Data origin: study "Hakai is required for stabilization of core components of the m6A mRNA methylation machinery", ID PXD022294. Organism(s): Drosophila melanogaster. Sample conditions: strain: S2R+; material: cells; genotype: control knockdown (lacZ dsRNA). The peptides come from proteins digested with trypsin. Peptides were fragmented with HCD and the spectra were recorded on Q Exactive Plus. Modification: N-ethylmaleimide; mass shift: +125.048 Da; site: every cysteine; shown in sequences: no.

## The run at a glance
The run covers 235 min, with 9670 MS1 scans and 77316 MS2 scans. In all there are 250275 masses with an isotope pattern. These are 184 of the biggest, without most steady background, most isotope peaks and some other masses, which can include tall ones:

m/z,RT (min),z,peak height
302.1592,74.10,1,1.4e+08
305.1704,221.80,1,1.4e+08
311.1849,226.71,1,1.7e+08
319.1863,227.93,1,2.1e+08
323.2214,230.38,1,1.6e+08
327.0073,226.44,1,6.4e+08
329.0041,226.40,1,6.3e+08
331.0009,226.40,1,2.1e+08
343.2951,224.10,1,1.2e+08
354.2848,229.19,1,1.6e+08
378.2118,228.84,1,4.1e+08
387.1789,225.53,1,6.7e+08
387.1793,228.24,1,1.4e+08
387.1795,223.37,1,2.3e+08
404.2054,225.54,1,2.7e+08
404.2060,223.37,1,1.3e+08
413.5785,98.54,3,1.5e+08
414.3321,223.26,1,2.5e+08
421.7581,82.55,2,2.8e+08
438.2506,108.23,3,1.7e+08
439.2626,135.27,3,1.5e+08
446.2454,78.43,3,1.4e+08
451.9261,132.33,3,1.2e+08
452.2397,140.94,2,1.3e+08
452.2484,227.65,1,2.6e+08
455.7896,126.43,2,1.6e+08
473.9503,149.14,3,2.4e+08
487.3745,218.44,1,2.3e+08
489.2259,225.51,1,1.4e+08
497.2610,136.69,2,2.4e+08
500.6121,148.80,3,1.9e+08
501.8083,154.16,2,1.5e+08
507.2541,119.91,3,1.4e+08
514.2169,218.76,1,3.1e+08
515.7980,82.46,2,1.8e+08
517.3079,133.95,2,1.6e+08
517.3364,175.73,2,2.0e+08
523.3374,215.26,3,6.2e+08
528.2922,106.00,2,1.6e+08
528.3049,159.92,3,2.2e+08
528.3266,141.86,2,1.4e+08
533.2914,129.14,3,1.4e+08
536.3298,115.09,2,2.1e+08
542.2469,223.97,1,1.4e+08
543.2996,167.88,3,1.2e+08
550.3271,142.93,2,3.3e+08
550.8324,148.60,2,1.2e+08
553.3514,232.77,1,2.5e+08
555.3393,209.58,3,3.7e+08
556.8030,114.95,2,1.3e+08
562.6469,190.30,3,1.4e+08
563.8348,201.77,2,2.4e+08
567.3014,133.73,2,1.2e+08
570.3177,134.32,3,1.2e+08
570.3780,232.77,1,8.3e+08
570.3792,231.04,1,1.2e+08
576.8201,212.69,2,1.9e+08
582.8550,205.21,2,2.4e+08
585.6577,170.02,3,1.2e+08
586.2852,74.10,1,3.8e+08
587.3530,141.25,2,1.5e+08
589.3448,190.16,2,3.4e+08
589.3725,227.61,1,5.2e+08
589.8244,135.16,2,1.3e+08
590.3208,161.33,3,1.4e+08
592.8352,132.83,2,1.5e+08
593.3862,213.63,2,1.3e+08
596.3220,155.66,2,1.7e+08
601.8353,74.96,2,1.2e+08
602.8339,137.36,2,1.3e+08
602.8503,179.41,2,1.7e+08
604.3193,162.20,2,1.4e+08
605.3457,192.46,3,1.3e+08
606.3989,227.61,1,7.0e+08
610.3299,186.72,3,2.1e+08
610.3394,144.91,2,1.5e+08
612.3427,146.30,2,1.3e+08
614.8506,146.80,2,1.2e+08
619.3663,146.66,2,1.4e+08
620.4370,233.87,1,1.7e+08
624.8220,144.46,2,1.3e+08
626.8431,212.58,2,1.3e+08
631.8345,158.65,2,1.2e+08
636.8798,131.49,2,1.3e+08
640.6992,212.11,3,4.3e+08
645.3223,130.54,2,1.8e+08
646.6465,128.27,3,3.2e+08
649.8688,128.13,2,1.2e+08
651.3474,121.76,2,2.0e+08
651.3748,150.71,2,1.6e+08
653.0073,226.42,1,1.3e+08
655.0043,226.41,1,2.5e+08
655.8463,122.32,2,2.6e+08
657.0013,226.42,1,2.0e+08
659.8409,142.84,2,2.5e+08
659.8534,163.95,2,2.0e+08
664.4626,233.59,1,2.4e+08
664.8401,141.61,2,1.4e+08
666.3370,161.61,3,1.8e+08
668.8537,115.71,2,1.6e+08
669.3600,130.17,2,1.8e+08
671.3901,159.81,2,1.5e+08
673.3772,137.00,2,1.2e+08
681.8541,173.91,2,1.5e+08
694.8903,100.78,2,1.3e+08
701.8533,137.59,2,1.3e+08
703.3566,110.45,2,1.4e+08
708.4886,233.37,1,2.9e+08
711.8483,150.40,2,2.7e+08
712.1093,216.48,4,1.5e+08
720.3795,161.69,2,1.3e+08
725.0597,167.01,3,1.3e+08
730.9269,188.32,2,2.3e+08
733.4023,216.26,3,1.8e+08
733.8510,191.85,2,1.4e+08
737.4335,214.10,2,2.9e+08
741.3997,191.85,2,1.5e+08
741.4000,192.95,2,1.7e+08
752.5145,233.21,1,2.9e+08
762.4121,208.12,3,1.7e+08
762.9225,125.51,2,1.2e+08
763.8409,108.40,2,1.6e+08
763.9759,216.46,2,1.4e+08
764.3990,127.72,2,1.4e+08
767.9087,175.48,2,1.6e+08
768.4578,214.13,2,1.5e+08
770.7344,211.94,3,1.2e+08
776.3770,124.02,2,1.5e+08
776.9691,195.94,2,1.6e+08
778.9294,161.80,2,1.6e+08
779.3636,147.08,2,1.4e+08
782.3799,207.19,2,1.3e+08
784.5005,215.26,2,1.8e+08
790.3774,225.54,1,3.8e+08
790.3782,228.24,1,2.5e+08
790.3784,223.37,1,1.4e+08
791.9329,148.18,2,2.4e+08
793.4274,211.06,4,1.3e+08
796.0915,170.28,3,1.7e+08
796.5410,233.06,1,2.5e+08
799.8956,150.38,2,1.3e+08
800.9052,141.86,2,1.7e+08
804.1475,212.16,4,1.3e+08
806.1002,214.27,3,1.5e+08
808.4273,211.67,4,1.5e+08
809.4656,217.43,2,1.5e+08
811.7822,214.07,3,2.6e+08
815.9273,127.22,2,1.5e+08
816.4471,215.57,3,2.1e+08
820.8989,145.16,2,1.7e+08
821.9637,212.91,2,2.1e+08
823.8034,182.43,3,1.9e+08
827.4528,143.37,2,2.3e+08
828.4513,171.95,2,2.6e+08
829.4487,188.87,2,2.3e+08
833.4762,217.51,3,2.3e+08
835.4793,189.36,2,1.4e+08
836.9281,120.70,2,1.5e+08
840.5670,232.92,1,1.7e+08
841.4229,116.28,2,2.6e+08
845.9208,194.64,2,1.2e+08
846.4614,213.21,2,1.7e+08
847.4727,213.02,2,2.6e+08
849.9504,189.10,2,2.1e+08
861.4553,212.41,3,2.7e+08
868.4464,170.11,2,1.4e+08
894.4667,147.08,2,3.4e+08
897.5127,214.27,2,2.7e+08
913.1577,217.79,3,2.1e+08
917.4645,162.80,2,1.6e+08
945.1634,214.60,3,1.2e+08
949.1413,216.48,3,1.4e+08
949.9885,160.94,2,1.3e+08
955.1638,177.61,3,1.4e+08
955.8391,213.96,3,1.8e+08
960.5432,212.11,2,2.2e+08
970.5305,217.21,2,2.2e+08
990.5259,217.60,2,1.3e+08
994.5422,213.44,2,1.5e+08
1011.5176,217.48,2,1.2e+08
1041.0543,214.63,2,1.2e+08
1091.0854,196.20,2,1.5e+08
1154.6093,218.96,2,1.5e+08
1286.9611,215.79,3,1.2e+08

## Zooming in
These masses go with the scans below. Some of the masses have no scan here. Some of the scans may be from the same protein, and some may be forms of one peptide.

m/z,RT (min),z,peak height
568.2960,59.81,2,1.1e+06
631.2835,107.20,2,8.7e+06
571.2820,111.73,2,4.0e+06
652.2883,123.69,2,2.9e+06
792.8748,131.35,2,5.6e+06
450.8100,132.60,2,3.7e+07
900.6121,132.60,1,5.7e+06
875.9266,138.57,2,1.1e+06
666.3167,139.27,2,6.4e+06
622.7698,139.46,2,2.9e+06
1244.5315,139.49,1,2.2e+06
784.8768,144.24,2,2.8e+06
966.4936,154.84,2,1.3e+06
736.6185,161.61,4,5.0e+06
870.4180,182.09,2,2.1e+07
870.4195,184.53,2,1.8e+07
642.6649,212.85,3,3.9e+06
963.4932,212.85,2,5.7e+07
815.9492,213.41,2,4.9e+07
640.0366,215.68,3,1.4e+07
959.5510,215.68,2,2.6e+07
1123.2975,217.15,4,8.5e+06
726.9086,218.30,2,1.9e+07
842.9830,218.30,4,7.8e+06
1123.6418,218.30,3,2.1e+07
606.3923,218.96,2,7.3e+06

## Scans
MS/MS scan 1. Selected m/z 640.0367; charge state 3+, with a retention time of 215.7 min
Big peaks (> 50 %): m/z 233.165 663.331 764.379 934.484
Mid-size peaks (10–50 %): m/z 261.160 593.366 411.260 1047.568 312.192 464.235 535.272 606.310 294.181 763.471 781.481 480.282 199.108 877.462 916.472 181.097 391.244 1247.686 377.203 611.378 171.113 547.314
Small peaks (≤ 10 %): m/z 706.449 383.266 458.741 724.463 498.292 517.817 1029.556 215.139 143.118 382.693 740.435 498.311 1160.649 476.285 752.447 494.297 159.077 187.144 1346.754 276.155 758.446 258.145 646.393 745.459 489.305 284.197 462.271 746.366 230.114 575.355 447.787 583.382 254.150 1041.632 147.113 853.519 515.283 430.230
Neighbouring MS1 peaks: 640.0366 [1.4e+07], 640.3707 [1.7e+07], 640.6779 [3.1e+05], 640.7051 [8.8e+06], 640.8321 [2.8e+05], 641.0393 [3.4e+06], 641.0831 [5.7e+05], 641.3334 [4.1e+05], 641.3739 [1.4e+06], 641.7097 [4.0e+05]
Candidate peptides:
  FIPTIVSILGLTGAASTEK (confident, 99%)
Source protein: Importin-9 (Ipo9, Q9VGP4)
What each peak is:
  143.118 internal LG-CO
  147.113 y1
  159.077 internal TG
  171.113 internal LG
  181.097 internal PT-H2O
  187.144 internal TI-CO
  199.108 internal PT
  215.139 internal TI
  230.114 internal TGA
  233.165 a2
  258.145 y2-H2O
  261.160 b2
  276.155 y2
  284.197 internal ILG
  294.181 internal IPT-H2O
  312.192 internal IPT
  377.203 y3
  382.693 y8++
  411.260 internal PTIV
  430.230 y9-H2O++
  458.741 y10-H2O++
  464.235 y4
  498.292 internal PTIVS
  515.283 y11-H2O++
  535.272 y5
  606.310 y6
  611.378 internal PTIVSI
  663.331 y7
  740.435 b7-H2O
  746.366 y8-H2O
  758.446 b7
  764.379 y8
  853.519 b8-H2O
  877.462 y9
  916.472 y10-H2O
  934.484 y10
  1029.556 y11-H2O
  1041.632 b10
  1047.568 y11
  1160.649 y12
  1247.686 y13
  1346.754 y14

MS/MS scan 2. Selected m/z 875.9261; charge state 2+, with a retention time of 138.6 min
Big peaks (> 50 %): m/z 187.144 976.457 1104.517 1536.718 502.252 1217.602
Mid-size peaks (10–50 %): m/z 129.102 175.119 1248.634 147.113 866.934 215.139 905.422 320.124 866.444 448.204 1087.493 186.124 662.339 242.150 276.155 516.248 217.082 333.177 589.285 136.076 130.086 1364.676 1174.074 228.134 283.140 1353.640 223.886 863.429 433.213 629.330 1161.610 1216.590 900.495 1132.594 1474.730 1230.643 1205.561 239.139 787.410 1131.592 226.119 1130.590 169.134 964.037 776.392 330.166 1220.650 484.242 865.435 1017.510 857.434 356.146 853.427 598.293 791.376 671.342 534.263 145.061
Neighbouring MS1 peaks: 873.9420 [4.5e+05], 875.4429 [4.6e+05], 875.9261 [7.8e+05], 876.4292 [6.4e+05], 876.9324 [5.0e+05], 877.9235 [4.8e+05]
Candidate peptides:
  TLN(+0.98)GFLQANETIDGEK (confident, 99%)
Source protein: Importin-9 (Ipo9, Q9VGP4)
What each peak is:
  129.102 y1-H2O
  130.086 y1-NH3
  147.113 y1
  187.144 a2
  215.139 b2
  242.150 internal LQ
  276.155 y2
  320.124 internal N(+0.98)GF
  330.166 b3
  333.177 y3
  448.204 y4
  516.248 b5-H2O
  629.330 b6-H2O
  662.339 y6
  791.376 y7
  905.422 y8
  976.457 y9
  1087.493 y10-NH3
  1104.517 y10
  1217.602 y11
  1364.676 y12
  1536.718 y14

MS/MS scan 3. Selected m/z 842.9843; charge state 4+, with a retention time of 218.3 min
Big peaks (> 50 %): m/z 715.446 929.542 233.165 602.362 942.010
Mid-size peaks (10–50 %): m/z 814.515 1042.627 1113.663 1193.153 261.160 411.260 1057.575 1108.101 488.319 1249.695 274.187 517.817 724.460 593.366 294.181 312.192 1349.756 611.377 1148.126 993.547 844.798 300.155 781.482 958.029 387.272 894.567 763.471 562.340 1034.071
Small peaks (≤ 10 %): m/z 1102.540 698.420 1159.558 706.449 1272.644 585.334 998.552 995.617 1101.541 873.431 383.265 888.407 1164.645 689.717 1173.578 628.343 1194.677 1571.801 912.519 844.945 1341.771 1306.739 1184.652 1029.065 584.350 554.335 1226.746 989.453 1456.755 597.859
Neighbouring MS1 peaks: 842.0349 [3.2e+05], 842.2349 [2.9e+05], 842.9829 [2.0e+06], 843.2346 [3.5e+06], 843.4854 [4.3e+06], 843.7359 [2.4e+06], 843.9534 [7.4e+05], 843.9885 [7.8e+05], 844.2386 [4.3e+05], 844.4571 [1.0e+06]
Candidate peptides:
  FIPTIVSILGLTGAASTEKQDIALDVLNTIVR (confident, 99%)
Source protein: Importin-9 (Ipo9, Q9VGP4)
What each peak is:
  233.165 a2
  261.160 b2
  274.187 y2
  294.181 internal IPT-H2O
  300.155 internal DIA
  312.192 internal IPT
  387.272 y3
  411.260 internal PTIV
  488.319 y4
  554.335 b5-H2O
  584.350 y5-H2O
  585.334 y5-NH3
  602.362 y5
  611.377 internal PTIVSI
  698.420 y6-NH3
  715.446 y6
  814.515 y7
  912.519 y8-NH3
  929.542 y8
  958.029 y17++
  993.547 y18++
  1029.065 y19++
  1042.627 y9
  1057.575 y20++
  1108.101 y21++
  1113.663 y10
  1164.645 y22++
  1193.153 y23++
  1226.746 y11
  1249.695 y24++
  1341.771 y12
  1349.756 y26++

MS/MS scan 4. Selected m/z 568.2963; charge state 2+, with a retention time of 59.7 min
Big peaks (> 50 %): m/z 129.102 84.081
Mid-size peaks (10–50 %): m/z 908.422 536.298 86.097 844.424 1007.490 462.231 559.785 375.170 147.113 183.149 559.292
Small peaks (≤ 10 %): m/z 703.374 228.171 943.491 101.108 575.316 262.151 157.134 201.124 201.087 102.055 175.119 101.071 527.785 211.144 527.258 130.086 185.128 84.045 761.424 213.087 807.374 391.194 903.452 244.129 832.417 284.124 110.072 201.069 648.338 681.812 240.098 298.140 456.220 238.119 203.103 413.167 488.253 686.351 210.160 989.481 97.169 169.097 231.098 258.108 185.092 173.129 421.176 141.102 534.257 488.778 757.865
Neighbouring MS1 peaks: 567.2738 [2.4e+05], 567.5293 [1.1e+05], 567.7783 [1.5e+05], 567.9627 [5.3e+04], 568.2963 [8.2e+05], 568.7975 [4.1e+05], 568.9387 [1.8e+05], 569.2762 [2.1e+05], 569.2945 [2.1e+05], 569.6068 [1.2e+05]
Candidate peptides:
  KVTTM(+15.99)ALCK (confident, 99%)
Source protein: Importin-9 (Ipo9, Q9VGP4)
What each peak is:
  84.081 imm K-NH3
  86.097 imm L/I
  101.108 a1
  129.102 y1-H2O
  130.086 y1-NH3
  147.113 y1
  210.160 b2-H2O
  211.144 b2-NH3
  228.171 b2
  375.170 y2
  421.176 internal TTM(+15.99)A
  488.253 y3
  536.298 p-CH4SO++
  559.292 y4
  559.785 p-NH3++
  648.338 b6
  761.424 b7
  807.374 y6
  844.424 y7-CH4SO
  908.422 y7
  943.491 y8-CH4SO
  989.481 b8
  1007.490 y8

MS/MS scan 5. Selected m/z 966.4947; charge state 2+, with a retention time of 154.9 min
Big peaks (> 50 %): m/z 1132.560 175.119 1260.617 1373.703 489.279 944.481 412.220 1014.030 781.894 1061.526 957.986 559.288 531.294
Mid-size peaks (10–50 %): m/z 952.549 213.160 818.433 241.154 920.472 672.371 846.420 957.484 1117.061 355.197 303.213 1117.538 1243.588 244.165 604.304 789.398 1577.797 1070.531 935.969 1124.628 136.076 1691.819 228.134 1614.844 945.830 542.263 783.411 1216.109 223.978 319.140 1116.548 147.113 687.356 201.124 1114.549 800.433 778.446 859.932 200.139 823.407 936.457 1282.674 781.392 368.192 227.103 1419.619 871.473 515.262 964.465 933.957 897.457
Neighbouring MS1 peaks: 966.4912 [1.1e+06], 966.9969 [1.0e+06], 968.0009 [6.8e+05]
Candidate peptides:
  (+26.02)-TLNGFLQANETIDGEKR (leaning, 70%)
Source protein: Importin-9 (Ipo9, Q9VGP4), if the peptide is right
What each peak is:
  175.119 y1
  200.139 internal LN-CO
  213.160 a2
  228.134 internal LN
  241.154 b2
  303.213 y2
  319.140 internal NGF
  355.197 b3
  412.220 b4
  489.279 y4
  531.294 a5
  542.263 b5-NH3
  559.288 b5
  604.304 y5
  672.371 b6
  687.356 y12++
  783.411 b7-NH3
  789.398 y14++
  800.433 b7
  818.433 y7
  846.420 y15++
  871.473 b8
  957.484 p-H2O++
  957.986 p-NH3++
  1061.526 y9
  1114.549 b10
  1132.560 y10
  1243.588 y11-NH3
  1260.617 y11
  1373.703 y12
  1577.797 y14
  1691.819 y15

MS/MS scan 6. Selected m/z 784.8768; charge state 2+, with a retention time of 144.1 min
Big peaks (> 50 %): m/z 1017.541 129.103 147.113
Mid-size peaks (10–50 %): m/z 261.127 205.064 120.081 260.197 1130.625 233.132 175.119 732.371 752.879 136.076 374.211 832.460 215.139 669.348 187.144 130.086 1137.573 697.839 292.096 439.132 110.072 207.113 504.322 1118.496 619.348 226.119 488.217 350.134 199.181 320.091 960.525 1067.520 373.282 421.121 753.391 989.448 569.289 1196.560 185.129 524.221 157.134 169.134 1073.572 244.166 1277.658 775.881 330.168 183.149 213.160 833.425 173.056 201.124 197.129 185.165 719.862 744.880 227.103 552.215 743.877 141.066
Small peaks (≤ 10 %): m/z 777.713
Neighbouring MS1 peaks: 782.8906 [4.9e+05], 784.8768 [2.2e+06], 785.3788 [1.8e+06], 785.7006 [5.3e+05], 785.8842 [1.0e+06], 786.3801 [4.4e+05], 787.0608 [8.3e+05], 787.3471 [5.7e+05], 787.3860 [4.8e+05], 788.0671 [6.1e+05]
Candidate peptides:
  M(+15.99)GSM(+15.99)LGQNVDMLLK (confident, 99%)
Source protein: Importin-9 (Ipo9, Q9VGP4)
What each peak is:
  129.103 y1-H2O
  130.086 y1-NH3
  141.066 b2-CH4SO
  147.113 y1
  205.064 b2
  260.197 y2
  292.096 b3
  373.282 y3
  421.121 b4-H2O
  439.132 b4
  488.217 b5-CH4SO
  504.322 y4
  524.221 a5
  552.215 b5
  619.348 y5
  752.879 p-CH4SO++
  832.460 y7
  960.525 y8
  1017.541 y9
  1130.625 y10
  1277.658 y11
Probably mixed in: M(+15.99)LLESFTPLNM(+15.99)NK [z=2] - b2 261.127, b3 374.211, y6 732.371, y7 833.425, y9 1067.520, y10 1196.560

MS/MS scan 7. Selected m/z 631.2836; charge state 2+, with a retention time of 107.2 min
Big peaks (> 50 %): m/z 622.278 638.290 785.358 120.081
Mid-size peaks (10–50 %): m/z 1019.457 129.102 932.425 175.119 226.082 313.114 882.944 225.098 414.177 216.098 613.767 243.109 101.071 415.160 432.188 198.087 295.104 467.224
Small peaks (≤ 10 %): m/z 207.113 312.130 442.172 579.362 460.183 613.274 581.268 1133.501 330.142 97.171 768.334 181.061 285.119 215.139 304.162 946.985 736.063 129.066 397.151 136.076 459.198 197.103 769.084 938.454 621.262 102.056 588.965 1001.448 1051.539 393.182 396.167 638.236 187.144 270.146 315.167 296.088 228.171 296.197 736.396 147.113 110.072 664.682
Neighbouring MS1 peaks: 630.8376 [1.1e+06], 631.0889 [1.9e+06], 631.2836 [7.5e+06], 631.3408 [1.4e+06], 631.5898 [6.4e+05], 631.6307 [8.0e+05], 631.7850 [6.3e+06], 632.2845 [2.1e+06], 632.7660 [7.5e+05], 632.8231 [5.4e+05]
Candidate peptides:
  QNSFFGNYER (confident, 99%)
Source protein: Importin-9 (Ipo9, Q9VGP4)
What each peak is:
  101.071 a1
  102.056 imm E
  120.081 imm F
  136.076 imm Y
  175.119 y1
  225.098 b2-H2O
  226.082 b2-NH3
  243.109 b2
  304.162 y2
  312.130 b3-H2O
  313.114 b3-NH3
  330.142 b3
  393.182 y6++
  459.198 b4-H2O
  460.183 b4-NH3
  467.224 y3
  581.268 y4
  621.262 y5-NH3
  622.278 p-H2O++
  638.290 y5
  768.334 y6-NH3
  785.358 y6
  932.425 y7
  1001.448 y8-H2O
  1019.457 y8
  1133.501 y9
Probably mixed in: TNVTLVKPTDNSAKLDEDYRLK [z=4] - y1 147.113, b2 216.098, b3 315.167, y4 579.362, y7 938.454, y8 1051.539

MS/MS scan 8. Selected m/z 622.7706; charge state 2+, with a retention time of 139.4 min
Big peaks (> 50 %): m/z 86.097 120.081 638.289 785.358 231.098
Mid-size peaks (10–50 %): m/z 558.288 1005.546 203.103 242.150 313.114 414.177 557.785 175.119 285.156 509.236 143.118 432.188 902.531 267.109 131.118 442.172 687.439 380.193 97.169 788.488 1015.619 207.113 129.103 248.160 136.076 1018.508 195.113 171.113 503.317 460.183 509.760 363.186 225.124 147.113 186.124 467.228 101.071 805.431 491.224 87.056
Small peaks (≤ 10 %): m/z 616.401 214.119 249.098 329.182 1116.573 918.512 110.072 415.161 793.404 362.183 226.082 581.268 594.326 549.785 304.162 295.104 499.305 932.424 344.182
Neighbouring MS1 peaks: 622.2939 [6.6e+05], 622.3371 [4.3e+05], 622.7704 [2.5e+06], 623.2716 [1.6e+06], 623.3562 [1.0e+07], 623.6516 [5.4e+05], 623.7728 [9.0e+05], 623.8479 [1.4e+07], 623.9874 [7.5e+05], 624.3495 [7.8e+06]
Relative to scan 7, this peptide measures about 17.03 Da lighter. The peaks in common include that scan's y1, y2, y3, y4, y5, y6 and y7. Shifted by that mass: scan 7's b2 to 226.082, b3 to 313.114.
Candidate peptides:
  (-17.03)-QNSFFGNYER (confident, 99%)
Source protein: Importin-9 (Ipo9, Q9VGP4)
What each peak is:
  87.056 imm N
  101.071 imm Q
  120.081 imm F
  136.076 imm Y
  175.119 y1
  226.082 b2
  295.104 b3-H2O
  304.162 y2
  313.114 b3
  432.188 a4
  442.172 b4-H2O
  460.183 b4
  467.228 y3
  581.268 y4
  638.289 y5
  785.358 y6
  932.424 y7

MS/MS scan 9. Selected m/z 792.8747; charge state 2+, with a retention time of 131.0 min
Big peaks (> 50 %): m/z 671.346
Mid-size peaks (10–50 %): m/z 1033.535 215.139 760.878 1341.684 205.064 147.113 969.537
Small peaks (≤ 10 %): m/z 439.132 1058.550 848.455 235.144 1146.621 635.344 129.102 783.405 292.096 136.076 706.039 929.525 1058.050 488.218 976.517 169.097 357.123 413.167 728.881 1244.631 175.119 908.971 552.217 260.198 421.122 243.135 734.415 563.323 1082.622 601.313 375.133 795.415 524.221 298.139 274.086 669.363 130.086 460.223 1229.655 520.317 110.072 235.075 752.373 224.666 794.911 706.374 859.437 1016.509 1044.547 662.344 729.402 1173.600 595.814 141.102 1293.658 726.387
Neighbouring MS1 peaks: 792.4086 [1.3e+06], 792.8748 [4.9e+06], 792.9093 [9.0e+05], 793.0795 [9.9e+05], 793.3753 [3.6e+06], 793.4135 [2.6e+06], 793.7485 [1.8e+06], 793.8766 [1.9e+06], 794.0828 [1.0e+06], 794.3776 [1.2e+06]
Compared with scan 6, the neutral mass is about 16.00 Da heavier. Recurring here: scan 6's b4, b5, y1 and y2. Moved by the same mass: scan 6's y4 to 520.317, y5 to 635.344, y7 to 848.455, y8 to 976.517, y9 to 1033.535.
Candidate peptides:
  MGSM(+31.99)LGQNVDM(+15.99)LLK (leaning, 65%)
  M(+31.99)GSMLGQNVDM(+15.99)LLK (doubtful, 20%)
The doubt is over which residue is modified.
Source protein: Importin-9 (Ipo9, Q9VGP4)
What each peak is (best match):
  129.102 y1-H2O
  130.086 y1-NH3
  147.113 y1
  260.198 y2
  421.122 b4-H2O
  439.132 b4
  520.317 y4
  524.221 a5
  552.217 b5
  635.344 y5
  734.415 y6
  760.878 p-CH4SO++
  848.455 y7
  969.537 y9-CH4SO
  976.517 y8
  1016.509 y9-NH3
  1033.535 y9
  1082.622 y10-CH4SO
  1146.621 y10

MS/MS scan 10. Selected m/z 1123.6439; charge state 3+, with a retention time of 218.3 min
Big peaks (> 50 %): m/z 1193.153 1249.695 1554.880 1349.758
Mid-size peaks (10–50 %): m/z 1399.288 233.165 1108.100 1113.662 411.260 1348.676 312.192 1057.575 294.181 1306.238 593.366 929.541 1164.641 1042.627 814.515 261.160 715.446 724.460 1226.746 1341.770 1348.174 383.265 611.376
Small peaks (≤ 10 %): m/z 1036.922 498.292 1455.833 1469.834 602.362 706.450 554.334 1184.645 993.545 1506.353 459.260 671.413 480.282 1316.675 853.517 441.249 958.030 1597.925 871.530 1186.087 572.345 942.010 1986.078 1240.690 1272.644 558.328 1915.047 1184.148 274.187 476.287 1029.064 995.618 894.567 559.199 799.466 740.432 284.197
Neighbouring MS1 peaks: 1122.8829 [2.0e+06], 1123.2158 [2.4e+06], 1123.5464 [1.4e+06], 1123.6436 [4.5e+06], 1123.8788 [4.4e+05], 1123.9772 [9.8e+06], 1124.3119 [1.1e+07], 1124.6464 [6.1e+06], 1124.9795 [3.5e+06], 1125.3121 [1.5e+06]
Same neutral mass as scan 3, in a different charge state and at about the same time. Recurring here: scan 3's y18++, y19++, y20++, y21++, y22++, y23++, y24++ and y26++.
Candidate peptides:
  FIPTIVSILGLTGAASTEKQDIALDVLNTIVR (confident, 99%)
Source protein: Importin-9 (Ipo9, Q9VGP4)
What each peak is:
  233.165 a2
  261.160 b2
  274.187 y2
  284.197 internal ILG
  294.181 internal IPT-H2O
  312.192 internal IPT
  411.260 internal PTIV
  441.249 b4-H2O
  459.260 b4
  498.292 internal PTIVS
  554.334 b5-H2O
  572.345 b5
  602.362 y5
  611.376 internal PTIVSI
  671.413 b6
  715.446 y6
  740.432 b7-H2O
  799.466 y14++
  814.515 y7
  853.517 b8-H2O
  871.530 b8
  929.541 y8
  958.030 y17++
  993.545 y18++
  1029.064 y19++
  1036.922 y30+++
  1042.627 y9
  1057.575 y20++
  1108.100 y21++
  1113.662 y10
  1164.641 y22++
  1184.148 y23-H2O++
  1184.645 y23-NH3++
  1193.153 y23++
  1226.746 y11
  1240.690 y24-H2O++
  1249.695 y24++
  1306.238 y25++
  1341.770 y12
  1349.758 y26++
  1399.288 y27++
  1455.833 y28++
  1469.834 y13
  1506.353 y29++
  1554.880 y30++
  1597.925 y14
  1915.047 y17
  1986.078 y18

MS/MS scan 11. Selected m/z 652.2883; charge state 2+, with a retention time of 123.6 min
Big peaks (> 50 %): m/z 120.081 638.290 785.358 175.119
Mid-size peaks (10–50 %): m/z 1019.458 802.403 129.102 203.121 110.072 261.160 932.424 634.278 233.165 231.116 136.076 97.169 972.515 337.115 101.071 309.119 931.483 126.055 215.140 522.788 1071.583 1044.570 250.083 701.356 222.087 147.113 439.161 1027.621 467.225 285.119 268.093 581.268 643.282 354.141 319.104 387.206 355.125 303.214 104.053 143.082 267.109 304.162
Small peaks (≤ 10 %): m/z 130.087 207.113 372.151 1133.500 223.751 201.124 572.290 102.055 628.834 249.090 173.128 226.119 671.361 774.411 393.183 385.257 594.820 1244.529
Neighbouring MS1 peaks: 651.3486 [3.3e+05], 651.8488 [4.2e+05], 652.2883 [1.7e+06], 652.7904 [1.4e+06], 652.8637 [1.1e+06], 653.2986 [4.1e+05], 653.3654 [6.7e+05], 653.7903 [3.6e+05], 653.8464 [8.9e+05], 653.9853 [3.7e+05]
Relative to scan 7, this peptide measures about 42.01 Da heavier. Shared peaks include scan 7's y3, y4, y5, y6, y6++, y7, y8 and y9. Moved by the same mass: that scan's b2 to 285.119, b3 to 372.151.
Candidate peptides:
  (+42.01)-QNSFFGNYER (fairly confident, 85%)
Source protein: Importin-9 (Ipo9, Q9VGP4)
What each peak is:
  101.071 imm Q
  102.055 imm E
  120.081 imm F
  136.076 imm Y
  143.082 a1
  175.119 y1
  267.109 b2-H2O
  268.093 b2-NH3
  285.119 b2
  304.162 y2
  354.141 b3-H2O
  355.125 b3-NH3
  372.151 b3
  393.183 y6++
  467.225 y3
  581.268 y4
  638.290 y5
  643.282 p-H2O++
  785.358 y6
  932.424 y7
  1019.458 y8
  1133.500 y9

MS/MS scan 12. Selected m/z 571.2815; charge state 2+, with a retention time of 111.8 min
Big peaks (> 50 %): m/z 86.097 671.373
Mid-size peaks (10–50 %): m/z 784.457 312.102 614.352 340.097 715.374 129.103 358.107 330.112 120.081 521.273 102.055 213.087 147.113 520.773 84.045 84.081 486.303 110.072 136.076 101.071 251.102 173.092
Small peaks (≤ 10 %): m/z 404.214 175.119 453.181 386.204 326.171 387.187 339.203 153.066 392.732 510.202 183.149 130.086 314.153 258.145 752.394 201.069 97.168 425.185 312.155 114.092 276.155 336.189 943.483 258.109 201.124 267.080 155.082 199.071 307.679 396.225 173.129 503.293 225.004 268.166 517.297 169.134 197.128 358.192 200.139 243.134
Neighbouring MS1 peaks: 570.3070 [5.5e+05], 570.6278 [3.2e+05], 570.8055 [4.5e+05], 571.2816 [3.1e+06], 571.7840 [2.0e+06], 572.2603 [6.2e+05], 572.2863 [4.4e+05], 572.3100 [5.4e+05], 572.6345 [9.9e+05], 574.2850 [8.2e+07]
Candidate peptides:
  ECLGPLQEK (confident, 99%)
Source protein: Importin-9 (Ipo9, Q9VGP4)
What each peak is:
  84.045 imm E-H2O
  84.081 imm K-NH3
  86.097 imm L/I
  101.071 imm Q
  102.055 a1
  129.103 y1-H2O
  130.086 y1-NH3
  147.113 y1
  155.082 internal GP
  258.109 internal QE
  258.145 y2-H2O
  268.166 internal LGP
  276.155 y2
  307.679 y5++
  330.112 a2
  336.189 y6++
  339.203 internal PLQ
  340.097 b2-H2O
  358.107 b2
  386.204 y3-H2O
  387.187 y3-NH3
  392.732 y7++
  396.225 internal GPLQ
  404.214 y3
  453.181 b3-H2O
  510.202 b4-H2O
  517.297 y4
  614.352 y5
  671.373 y6
  784.457 y7

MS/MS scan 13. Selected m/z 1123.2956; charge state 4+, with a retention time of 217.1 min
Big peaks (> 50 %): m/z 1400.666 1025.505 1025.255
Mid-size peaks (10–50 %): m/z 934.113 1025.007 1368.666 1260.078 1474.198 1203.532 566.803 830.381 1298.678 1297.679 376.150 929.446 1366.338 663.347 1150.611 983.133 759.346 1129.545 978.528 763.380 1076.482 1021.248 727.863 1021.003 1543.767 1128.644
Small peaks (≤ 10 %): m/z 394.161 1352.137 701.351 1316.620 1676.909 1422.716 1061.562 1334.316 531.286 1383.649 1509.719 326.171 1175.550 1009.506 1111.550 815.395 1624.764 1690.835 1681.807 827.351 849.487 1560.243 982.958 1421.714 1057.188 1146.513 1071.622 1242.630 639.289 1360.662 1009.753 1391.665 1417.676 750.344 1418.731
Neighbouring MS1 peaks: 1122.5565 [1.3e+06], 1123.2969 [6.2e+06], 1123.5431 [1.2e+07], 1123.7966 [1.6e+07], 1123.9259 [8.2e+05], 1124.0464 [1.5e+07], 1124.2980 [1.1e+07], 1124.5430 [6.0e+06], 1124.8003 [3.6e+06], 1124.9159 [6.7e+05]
Candidate peptides:
  YTEPPLNNSLLETAFPAIINCVLHTDDHAVM(+15.99)VAGGECLR (confident, 99%)
Source protein: Importin-9 (Ipo9, Q9VGP4)
What each peak is:
  376.150 b3-H2O
  394.161 b3
  701.351 b6
  759.346 y6
  815.395 b7
  830.381 y7
  934.113 y24+++
  982.958 y17++
  983.133 y25+++
  1025.007 y36++++
  1025.255 y36++++ M+1
  1025.505 y36++++ M+2
  1076.482 y9
  1111.550 b10-H2O
  1129.545 b10
  1146.513 y19++
  1175.550 y10
  1203.532 y20++
  1242.630 b11
  1260.078 y21++
  1316.620 y22++
  1352.137 y23++
  1366.338 y36+++
  1368.666 y24-CH4SO++
  1383.649 y12
  1391.665 y24-H2O++
  1400.666 y24++
  1474.198 y25++
  1509.719 y26++
  1543.767 b14
  1560.243 y27++
  1624.764 y28++
  1690.835 b15

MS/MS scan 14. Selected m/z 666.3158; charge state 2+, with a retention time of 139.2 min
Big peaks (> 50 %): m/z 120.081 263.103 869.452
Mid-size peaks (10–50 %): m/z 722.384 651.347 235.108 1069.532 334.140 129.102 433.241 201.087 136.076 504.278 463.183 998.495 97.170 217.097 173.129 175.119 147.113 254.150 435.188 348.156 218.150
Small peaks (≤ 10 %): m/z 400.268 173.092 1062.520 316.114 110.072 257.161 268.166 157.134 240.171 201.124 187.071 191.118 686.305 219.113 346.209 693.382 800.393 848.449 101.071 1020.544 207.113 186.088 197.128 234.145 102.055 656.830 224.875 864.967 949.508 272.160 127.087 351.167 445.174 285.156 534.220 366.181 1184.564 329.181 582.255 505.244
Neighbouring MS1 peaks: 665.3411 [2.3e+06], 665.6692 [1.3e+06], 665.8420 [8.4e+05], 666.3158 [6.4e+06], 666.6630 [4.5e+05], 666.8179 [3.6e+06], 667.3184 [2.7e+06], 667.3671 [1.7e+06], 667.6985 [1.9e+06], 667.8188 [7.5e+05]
Candidate peptides:
  FDAEFAFASQAK (confident, 99%)
Source protein: Importin-9 (Ipo9, Q9VGP4)
What each peak is:
  101.071 imm Q
  102.055 imm E
  120.081 imm F
  129.102 y1-H2O
  147.113 y1
  173.092 internal AE-CO
  187.071 internal DA
  191.118 internal FA-CO
  201.087 internal AE
  201.124 y2-NH3
  218.150 y2
  219.113 internal FA
  235.108 a2
  263.103 b2
  316.114 internal DAE
  329.181 y3-NH3
  334.140 b3
  346.209 y3
  348.156 internal AEF
  366.181 internal FAF
  433.241 y4
  435.188 a4
  445.174 b4-H2O
  463.183 b4
  504.278 y5
  651.347 y6
  722.384 y7
  869.452 y8
  998.495 y9
  1069.532 y10
  1184.564 y11

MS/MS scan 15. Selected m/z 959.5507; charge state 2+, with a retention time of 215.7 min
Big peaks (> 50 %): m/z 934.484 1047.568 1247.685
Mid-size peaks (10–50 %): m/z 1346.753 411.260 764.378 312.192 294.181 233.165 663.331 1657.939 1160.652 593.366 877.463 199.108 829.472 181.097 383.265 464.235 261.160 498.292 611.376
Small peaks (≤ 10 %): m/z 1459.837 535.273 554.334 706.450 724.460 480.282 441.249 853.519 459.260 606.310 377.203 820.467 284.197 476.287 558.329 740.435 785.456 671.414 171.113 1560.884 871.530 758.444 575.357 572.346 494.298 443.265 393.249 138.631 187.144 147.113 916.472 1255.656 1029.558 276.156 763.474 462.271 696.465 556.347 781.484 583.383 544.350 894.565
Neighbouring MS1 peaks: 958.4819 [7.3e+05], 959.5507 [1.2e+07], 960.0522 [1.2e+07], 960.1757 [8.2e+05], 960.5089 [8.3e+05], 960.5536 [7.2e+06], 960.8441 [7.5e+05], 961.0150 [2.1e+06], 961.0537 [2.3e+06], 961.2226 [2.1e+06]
Same neutral mass as scan 1, at another charge and at about the same time. The peaks in common include that scan's y7, y8, y9, y10, y11, y12, y13 and y14.
Candidate peptides:
  FIPTIVSILGLTGAASTEK (confident, 99%)
Source protein: Importin-9 (Ipo9, Q9VGP4)
What each peak is:
  147.113 y1
  171.113 internal LG
  181.097 internal PT-H2O
  199.108 internal PT
  233.165 a2
  261.160 b2
  276.156 y2
  284.197 internal ILG
  294.181 internal IPT-H2O
  312.192 internal IPT
  377.203 y3
  411.260 internal PTIV
  441.249 b4-H2O
  459.260 b4
  464.235 y4
  498.292 internal PTIVS
  535.273 y5
  544.350 a5
  554.334 b5-H2O
  572.346 b5
  606.310 y6
  611.376 internal PTIVSI
  663.331 y7
  671.414 b6
  740.435 b7-H2O
  758.444 b7
  764.378 y8
  820.467 y17-H2O++
  829.472 y17++
  853.519 b8-H2O
  871.530 b8
  877.463 y9
  916.472 y10-H2O
  934.484 y10
  1029.558 y11-H2O
  1047.568 y11
  1160.652 y12
  1247.685 y13
  1346.753 y14
  1459.837 y15
  1560.884 y16
  1657.939 y17

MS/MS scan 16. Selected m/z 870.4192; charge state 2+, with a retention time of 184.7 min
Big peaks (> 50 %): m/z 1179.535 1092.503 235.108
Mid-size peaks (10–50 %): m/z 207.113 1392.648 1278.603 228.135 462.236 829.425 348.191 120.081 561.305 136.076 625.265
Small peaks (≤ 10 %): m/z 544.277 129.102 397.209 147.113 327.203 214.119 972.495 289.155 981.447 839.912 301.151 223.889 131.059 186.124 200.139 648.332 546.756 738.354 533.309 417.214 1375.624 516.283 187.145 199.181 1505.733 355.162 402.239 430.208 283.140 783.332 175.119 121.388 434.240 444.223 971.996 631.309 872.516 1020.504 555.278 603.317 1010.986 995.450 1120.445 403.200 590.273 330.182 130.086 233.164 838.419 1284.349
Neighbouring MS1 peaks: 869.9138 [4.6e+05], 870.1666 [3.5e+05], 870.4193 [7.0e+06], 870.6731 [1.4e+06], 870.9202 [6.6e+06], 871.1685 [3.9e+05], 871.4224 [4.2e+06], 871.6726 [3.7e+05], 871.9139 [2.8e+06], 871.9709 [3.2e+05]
Candidate peptides:
  SFINVSPEQICSYK (confident, 99%)
Source protein: Importin-9 (Ipo9, Q9VGP4)
What each peak is:
  120.081 imm F
  129.102 y1-H2O
  130.086 y1-NH3
  136.076 imm Y
  147.113 y1
  186.124 internal NV-CO
  200.139 internal IN-CO
  207.113 a2
  214.119 internal NV
  228.135 internal IN
  235.108 b2
  283.140 internal NVS-H2O
  301.151 internal NVS
  327.203 internal INV
  330.182 b3-H2O
  348.191 b3
  355.162 internal PEQ
  397.209 y3
  434.240 a4
  444.223 b4-H2O
  462.236 b4
  533.309 a5
  544.277 b5-NH3
  546.756 y8++
  561.305 b5
  590.273 y9++
  625.265 y4
  631.309 b6-NH3
  648.332 b6
  738.354 y5
  783.332 internal PEQICS
  995.450 y7
  1092.503 y8
  1179.535 y9
  1278.603 y10
  1375.624 y11-NH3
  1392.648 y11
  1505.733 y12

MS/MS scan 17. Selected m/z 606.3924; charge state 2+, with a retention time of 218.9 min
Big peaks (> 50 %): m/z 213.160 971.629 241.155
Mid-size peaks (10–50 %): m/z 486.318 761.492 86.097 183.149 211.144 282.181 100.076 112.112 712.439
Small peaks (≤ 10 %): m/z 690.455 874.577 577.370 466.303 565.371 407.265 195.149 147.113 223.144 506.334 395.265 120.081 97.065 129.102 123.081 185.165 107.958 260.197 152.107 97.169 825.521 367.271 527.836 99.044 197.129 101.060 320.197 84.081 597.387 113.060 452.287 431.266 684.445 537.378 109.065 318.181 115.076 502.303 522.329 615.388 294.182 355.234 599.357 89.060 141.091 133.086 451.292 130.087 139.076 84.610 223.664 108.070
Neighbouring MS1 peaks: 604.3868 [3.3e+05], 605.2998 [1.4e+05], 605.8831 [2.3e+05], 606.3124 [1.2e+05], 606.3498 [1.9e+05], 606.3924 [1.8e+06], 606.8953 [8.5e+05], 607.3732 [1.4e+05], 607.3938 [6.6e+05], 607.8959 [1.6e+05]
Candidate peptides:
  (+26.02)-ITPLAIAVFLK (fairly confident, 85%)
Source protein: Importin-9 (Ipo9, Q9VGP4)
What each peak is:
  84.081 imm K-NH3
  86.097 imm L/I
  112.112 a1
  120.081 imm F
  129.102 y1-H2O
  130.087 y1-NH3
  147.113 y1
  183.149 internal PL-CO
  211.144 internal PL
  213.160 a2
  223.144 b2-H2O
  241.155 b2
  260.197 y2
  282.181 internal PLA
  318.181 internal AVF
  320.197 b3-H2O
  355.234 internal AIAV
  395.265 internal PLAI
  407.265 y3
  431.266 internal IAVF
  451.292 b4
  466.303 internal PLAIA
  486.318 y9++
  506.334 y4
  522.329 b5
  527.836 y10-H2O++
  565.371 internal PLAIAV
  577.370 y5
  597.387 p-H2O++
  690.455 y6
  761.492 y7
  874.577 y8
  971.629 y9

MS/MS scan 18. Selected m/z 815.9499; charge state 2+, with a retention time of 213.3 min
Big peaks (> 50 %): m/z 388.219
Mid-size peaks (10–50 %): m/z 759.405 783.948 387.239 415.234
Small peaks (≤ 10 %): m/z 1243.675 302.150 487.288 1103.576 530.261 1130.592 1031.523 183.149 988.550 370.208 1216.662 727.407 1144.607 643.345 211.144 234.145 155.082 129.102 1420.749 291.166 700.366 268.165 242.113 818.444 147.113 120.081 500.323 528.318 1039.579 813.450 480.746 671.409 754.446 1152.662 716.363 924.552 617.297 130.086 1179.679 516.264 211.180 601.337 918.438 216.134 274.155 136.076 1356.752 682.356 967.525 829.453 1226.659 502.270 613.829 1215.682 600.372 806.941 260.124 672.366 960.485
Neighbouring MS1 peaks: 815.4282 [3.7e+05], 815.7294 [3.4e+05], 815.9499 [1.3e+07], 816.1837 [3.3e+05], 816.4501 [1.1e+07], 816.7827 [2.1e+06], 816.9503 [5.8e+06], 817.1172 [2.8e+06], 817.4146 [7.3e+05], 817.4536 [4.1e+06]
Candidate peptides:
  LPGFLDGIM(+15.99)ALVPGSK (confident, 99%)
Source protein: Importin-9 (Ipo9, Q9VGP4)
What each peak is:
  120.081 imm F
  129.102 y1-H2O
  130.086 y1-NH3
  147.113 y1
  155.082 internal PG
  183.149 a2
  211.144 b2
  216.134 y2-H2O
  234.145 y2
  242.113 internal PGS
  268.165 b3
  291.166 y3
  302.150 internal PGF
  370.208 y4-H2O
  387.239 a4
  388.219 y4
  415.234 b4
  487.288 y5
  500.323 a5
  528.318 b5
  530.261 internal PGFLD
  600.372 y6
  643.345 b6
  671.409 y7
  700.366 b7
  727.407 y15-CH4SO++
  754.446 y8-CH4SO
  759.405 y15++
  783.948 p-CH4SO++
  806.941 p-H2O++
  813.450 b8
  818.444 y8
  924.552 y10-CH4SO
  960.485 b9
  967.525 b10-CH4SO
  988.550 y10
  1031.523 b10
  1039.579 y11-CH4SO
  1103.576 y11
  1144.607 b11
  1152.662 y12-CH4SO
  1179.679 b12-CH4SO
  1215.682 a12
  1216.662 y12
  1243.675 b12
  1356.752 y14-CH4SO
  1420.749 y14

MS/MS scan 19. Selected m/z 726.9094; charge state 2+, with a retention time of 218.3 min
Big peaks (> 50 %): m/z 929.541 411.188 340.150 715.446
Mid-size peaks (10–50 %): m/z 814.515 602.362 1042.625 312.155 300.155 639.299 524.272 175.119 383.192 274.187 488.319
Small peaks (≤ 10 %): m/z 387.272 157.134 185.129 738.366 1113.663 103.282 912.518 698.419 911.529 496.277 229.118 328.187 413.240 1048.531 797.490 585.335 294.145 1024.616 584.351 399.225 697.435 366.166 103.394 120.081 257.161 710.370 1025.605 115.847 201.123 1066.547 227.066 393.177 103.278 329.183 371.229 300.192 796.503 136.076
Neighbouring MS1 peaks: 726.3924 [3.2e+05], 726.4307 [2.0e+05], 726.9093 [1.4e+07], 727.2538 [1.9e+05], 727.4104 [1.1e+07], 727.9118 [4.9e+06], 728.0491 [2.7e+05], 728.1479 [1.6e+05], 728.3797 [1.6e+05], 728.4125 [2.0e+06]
Against scan 3, the neutral mass is about 1916.10 Da lighter. Recurring here: that scan's y3, y4, y5, y6, y7, y8, y9 and y10.
Candidate peptides:
  (-17.03)-QDIALDVLNTIVR (confident, 99%)
Source protein: Importin-9 (Ipo9, Q9VGP4)
What each peak is:
  157.134 internal IA-CO
  175.119 y1
  185.129 internal IA
  201.123 internal DI-CO
  227.066 b2
  229.118 internal DI
  257.161 y2-NH3
  274.187 y2
  300.155 internal DIA
  312.155 a3
  328.187 internal LDV
  329.183 internal LNT
  340.150 b3
  383.192 a4
  387.272 y3
  393.177 b4-H2O
  399.225 internal ALDV
  411.188 b4
  413.240 internal DIAL
  488.319 y4
  496.277 a5
  524.272 b5
  584.351 y5-H2O
  585.335 y5-NH3
  602.362 y5
  639.299 b6
  697.435 y6-H2O
  698.419 y6-NH3
  710.370 a7
  715.446 y6
  738.366 b7
  796.503 y7-H2O
  797.490 y7-NH3
  814.515 y7
  911.529 y8-H2O
  912.518 y8-NH3
  929.541 y8
  1024.616 y9-H2O
  1025.605 y9-NH3
  1042.625 y9
  1048.531 b10-H2O
  1066.547 b10
  1113.663 y10

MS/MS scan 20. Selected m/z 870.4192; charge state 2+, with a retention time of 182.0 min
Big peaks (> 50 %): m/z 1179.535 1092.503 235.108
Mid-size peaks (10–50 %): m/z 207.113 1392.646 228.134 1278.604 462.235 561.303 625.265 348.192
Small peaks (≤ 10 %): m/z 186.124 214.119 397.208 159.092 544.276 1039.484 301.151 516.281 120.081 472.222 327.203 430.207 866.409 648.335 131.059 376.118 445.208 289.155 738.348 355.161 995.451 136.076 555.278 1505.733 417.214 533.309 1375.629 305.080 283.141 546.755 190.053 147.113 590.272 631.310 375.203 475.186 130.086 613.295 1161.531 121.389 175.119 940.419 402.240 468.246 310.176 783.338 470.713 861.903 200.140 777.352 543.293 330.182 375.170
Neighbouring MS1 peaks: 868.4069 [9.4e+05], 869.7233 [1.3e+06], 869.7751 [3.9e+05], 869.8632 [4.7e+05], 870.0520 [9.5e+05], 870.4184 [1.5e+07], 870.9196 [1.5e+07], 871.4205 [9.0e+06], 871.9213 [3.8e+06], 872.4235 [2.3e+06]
The same precursor as scan 16, but 3 min earlier. Shared peaks include scan 16's y7, y8, y8++, y9, y9++, y10, y11 and y12.
Candidate peptides:
  SFINVSPEQICSYK (confident, 99%)
Source protein: Importin-9 (Ipo9, Q9VGP4)
What each peak is:
  120.081 imm F
  130.086 y1-NH3
  136.076 imm Y
  147.113 y1
  186.124 internal NV-CO
  200.140 internal IN-CO
  207.113 a2
  214.119 internal NV
  228.134 internal IN
  235.108 b2
  283.141 internal NVS-H2O
  301.151 internal NVS
  310.176 y2
  327.203 internal INV
  330.182 b3-H2O
  348.192 b3
  355.161 internal PEQ
  375.203 internal FIN
  397.208 y3
  445.208 b4-NH3
  462.235 b4
  468.246 internal PEQI
  533.309 a5
  543.293 b5-H2O
  544.276 b5-NH3
  546.755 y8++
  561.303 b5
  590.272 y9++
  625.265 y4
  631.310 b6-NH3
  648.335 b6
  738.348 y5
  783.338 internal PEQICS
  861.903 p-NH3++
  866.409 y6
  995.451 y7
  1092.503 y8
  1161.531 y9-H2O
  1179.535 y9
  1278.604 y10
  1375.629 y11-NH3
  1392.646 y11
  1505.733 y12

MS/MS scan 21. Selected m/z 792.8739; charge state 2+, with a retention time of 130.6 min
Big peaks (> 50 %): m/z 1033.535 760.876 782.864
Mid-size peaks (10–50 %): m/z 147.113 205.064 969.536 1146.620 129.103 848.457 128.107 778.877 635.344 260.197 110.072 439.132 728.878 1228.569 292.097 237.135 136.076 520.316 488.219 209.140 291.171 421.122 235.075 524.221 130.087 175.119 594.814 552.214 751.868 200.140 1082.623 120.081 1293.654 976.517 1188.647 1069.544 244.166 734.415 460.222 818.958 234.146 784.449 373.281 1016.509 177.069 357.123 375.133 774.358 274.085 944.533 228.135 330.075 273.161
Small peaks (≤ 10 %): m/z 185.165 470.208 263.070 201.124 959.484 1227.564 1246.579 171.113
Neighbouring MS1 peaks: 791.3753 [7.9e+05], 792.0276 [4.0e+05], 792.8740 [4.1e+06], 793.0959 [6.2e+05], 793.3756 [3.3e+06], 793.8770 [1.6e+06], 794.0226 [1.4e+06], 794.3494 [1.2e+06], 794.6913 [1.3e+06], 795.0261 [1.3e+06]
Compared with scan 6, this peptide measures about 15.99 Da heavier. The peaks in common include scan 6's b4, b5, y1, y2 and y3. Moved by the same mass: that scan's y4 to 520.316, y5 to 635.344, y7 to 848.457, y8 to 976.517, y9 to 1033.535.
Candidate peptides:
  MGSM(+31.99)LGQNVDM(+15.99)LLK (leaning, 80%)
  M(+31.99)GSMLGQNVDM(+15.99)LLK (doubtful, 10%)
The doubt is over which residue is modified.
Source protein: Importin-9 (Ipo9, Q9VGP4)
What each peak is (best match):
  129.103 y1-H2O
  130.087 y1-NH3
  147.113 y1
  260.197 y2
  373.281 y3
  421.122 b4-H2O
  439.132 b4
  520.316 y4
  524.221 a5
  552.214 b5
  635.344 y5
  734.415 y6
  760.876 p-CH4SO++
  848.457 y7
  959.484 y8-NH3
  969.536 y9-CH4SO
  976.517 y8
  1016.509 y9-NH3
  1033.535 y9
  1082.623 y10-CH4SO
  1146.620 y10

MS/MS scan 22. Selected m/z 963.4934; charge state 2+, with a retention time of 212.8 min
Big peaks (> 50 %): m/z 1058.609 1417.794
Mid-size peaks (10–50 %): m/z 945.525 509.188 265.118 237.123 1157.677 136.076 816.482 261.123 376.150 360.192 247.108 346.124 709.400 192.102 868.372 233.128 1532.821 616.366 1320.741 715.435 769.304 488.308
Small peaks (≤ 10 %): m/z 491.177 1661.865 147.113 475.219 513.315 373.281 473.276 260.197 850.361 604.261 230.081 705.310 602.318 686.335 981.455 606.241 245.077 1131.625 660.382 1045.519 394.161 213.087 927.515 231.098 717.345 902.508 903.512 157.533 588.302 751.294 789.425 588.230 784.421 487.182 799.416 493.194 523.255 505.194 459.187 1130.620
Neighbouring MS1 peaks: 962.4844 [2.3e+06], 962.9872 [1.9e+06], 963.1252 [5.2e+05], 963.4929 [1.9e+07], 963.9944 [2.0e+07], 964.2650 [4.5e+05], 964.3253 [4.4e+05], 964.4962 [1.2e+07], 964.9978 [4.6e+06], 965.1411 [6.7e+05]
Candidate peptides:
  YTEDPYVLETVQDLIK (confident, 99%)
Source protein: Importin-9 (Ipo9, Q9VGP4)
What each peak is:
  136.076 imm Y
  147.113 y1
  213.087 internal DP
  231.098 internal TE
  233.128 internal PY-CO
  237.123 a2
  245.077 internal ED
  247.108 b2-H2O
  260.197 y2
  261.123 internal PY
  265.118 b2
  346.124 internal TED
  360.192 internal PYV
  373.281 y3
  376.150 b3-H2O
  394.161 b3
  473.276 internal PYVL
  475.219 internal DPYV
  488.308 y4
  491.177 b4-H2O
  505.194 internal EDPY
  509.188 b4
  588.230 b5-H2O
  602.318 internal PYVLE
  606.241 b5
  616.366 y5
  709.400 y12++
  715.435 y6
  751.294 b6-H2O
  769.304 b6
  816.482 y7
  850.361 b7-H2O
  868.372 b7
  927.515 y8-H2O
  945.525 y8
  981.455 b8
  1058.609 y9
  1157.677 y10
  1320.741 y11
  1417.794 y12
  1532.821 y13
  1661.865 y14

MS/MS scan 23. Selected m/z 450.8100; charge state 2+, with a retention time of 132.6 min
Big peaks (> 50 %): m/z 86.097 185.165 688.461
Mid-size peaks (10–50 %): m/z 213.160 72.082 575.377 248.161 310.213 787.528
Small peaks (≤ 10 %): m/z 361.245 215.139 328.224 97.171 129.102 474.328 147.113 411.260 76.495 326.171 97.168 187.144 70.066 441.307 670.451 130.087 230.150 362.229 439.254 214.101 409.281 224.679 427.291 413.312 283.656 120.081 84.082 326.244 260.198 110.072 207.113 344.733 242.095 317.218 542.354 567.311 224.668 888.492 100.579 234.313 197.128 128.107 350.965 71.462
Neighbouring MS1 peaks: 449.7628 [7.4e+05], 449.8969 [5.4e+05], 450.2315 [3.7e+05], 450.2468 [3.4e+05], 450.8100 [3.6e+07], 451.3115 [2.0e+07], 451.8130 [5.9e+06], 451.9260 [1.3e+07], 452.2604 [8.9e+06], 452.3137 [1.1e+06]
Candidate peptides:
  LVITIITK (confident, 99%)
Source protein: Importin-9 (Ipo9, Q9VGP4)
What each peak is:
  72.082 imm V
  84.082 imm K-NH3
  86.097 imm L/I
  129.102 y1-H2O
  130.087 y1-NH3
  147.113 y1
  185.165 a2
  187.144 internal IT-CO
  197.128 internal IT-H2O
  213.160 b2
  215.139 internal IT
  230.150 y2-H2O
  248.161 y2
  310.213 internal ITI-H2O
  326.244 b3
  328.224 internal ITI
  344.733 y6++
  361.245 y3
  409.281 b4-H2O
  427.291 b4
  441.307 internal ITII
  474.328 y4
  575.377 y5
  670.451 y6-H2O
  688.461 y6
  787.528 y7

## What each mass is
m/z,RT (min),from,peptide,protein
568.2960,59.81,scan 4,KVTTM(+15.99)ALCK,Ipo9
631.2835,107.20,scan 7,QNSFFGNYER,Ipo9
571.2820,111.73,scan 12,ECLGPLQEK,Ipo9
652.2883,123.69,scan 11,(+42.01)-QNSFFGNYER,Ipo9
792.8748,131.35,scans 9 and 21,MGSM(+31.99)LGQNVDM(+15.99)LLK (site uncertain),Ipo9
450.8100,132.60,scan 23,LVITIITK,Ipo9
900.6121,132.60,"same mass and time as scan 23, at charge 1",LVITIITK,Ipo9
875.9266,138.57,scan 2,TLN(+0.98)GFLQANETIDGEK,Ipo9
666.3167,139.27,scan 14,FDAEFAFASQAK,Ipo9
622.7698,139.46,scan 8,(-17.03)-QNSFFGNYER,Ipo9
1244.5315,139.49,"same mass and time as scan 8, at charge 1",(-17.03)-QNSFFGNYER,Ipo9
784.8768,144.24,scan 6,M(+15.99)GSM(+15.99)LGQNVDMLLK,Ipo9
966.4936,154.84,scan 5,(+26.02)-TLNGFLQANETIDGEKR (uncertain),"Ipo9, if the peptide is right"
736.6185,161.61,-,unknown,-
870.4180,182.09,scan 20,SFINVSPEQICSYK,Ipo9
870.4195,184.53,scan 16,SFINVSPEQICSYK,Ipo9
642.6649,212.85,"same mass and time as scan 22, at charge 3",YTEDPYVLETVQDLIK,Ipo9
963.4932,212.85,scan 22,YTEDPYVLETVQDLIK,Ipo9
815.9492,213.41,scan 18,LPGFLDGIM(+15.99)ALVPGSK,Ipo9
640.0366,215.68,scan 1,FIPTIVSILGLTGAASTEK,Ipo9
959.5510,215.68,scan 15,FIPTIVSILGLTGAASTEK,Ipo9
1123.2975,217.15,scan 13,YTEPPLNNSLLETAFPAIINCVLHTDDHAVM(+15.99)VAGGECLR,Ipo9
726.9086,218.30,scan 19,(-17.03)-QDIALDVLNTIVR,Ipo9
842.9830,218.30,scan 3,FIPTIVSILGLTGAASTEKQDIALDVLNTIVR,Ipo9
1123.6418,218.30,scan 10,FIPTIVSILGLTGAASTEKQDIALDVLNTIVR,Ipo9
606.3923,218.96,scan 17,(+26.02)-ITPLAIAVFLK,Ipo9

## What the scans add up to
- Scans 1, 2, 3, 4, 6, 7, 8, 9, 10, 11, 12, 13, 14, 15, 16, 17, 18, 19, 20, 21, 22 and 23: 15 peptides of Importin-9 (Ipo9, Q9VGP4). These scans cover residues 531-546, 554-569, 586-624, 631-724, 757-778 and 838-856 of its 1018 residues. Scan 5 may belong here too.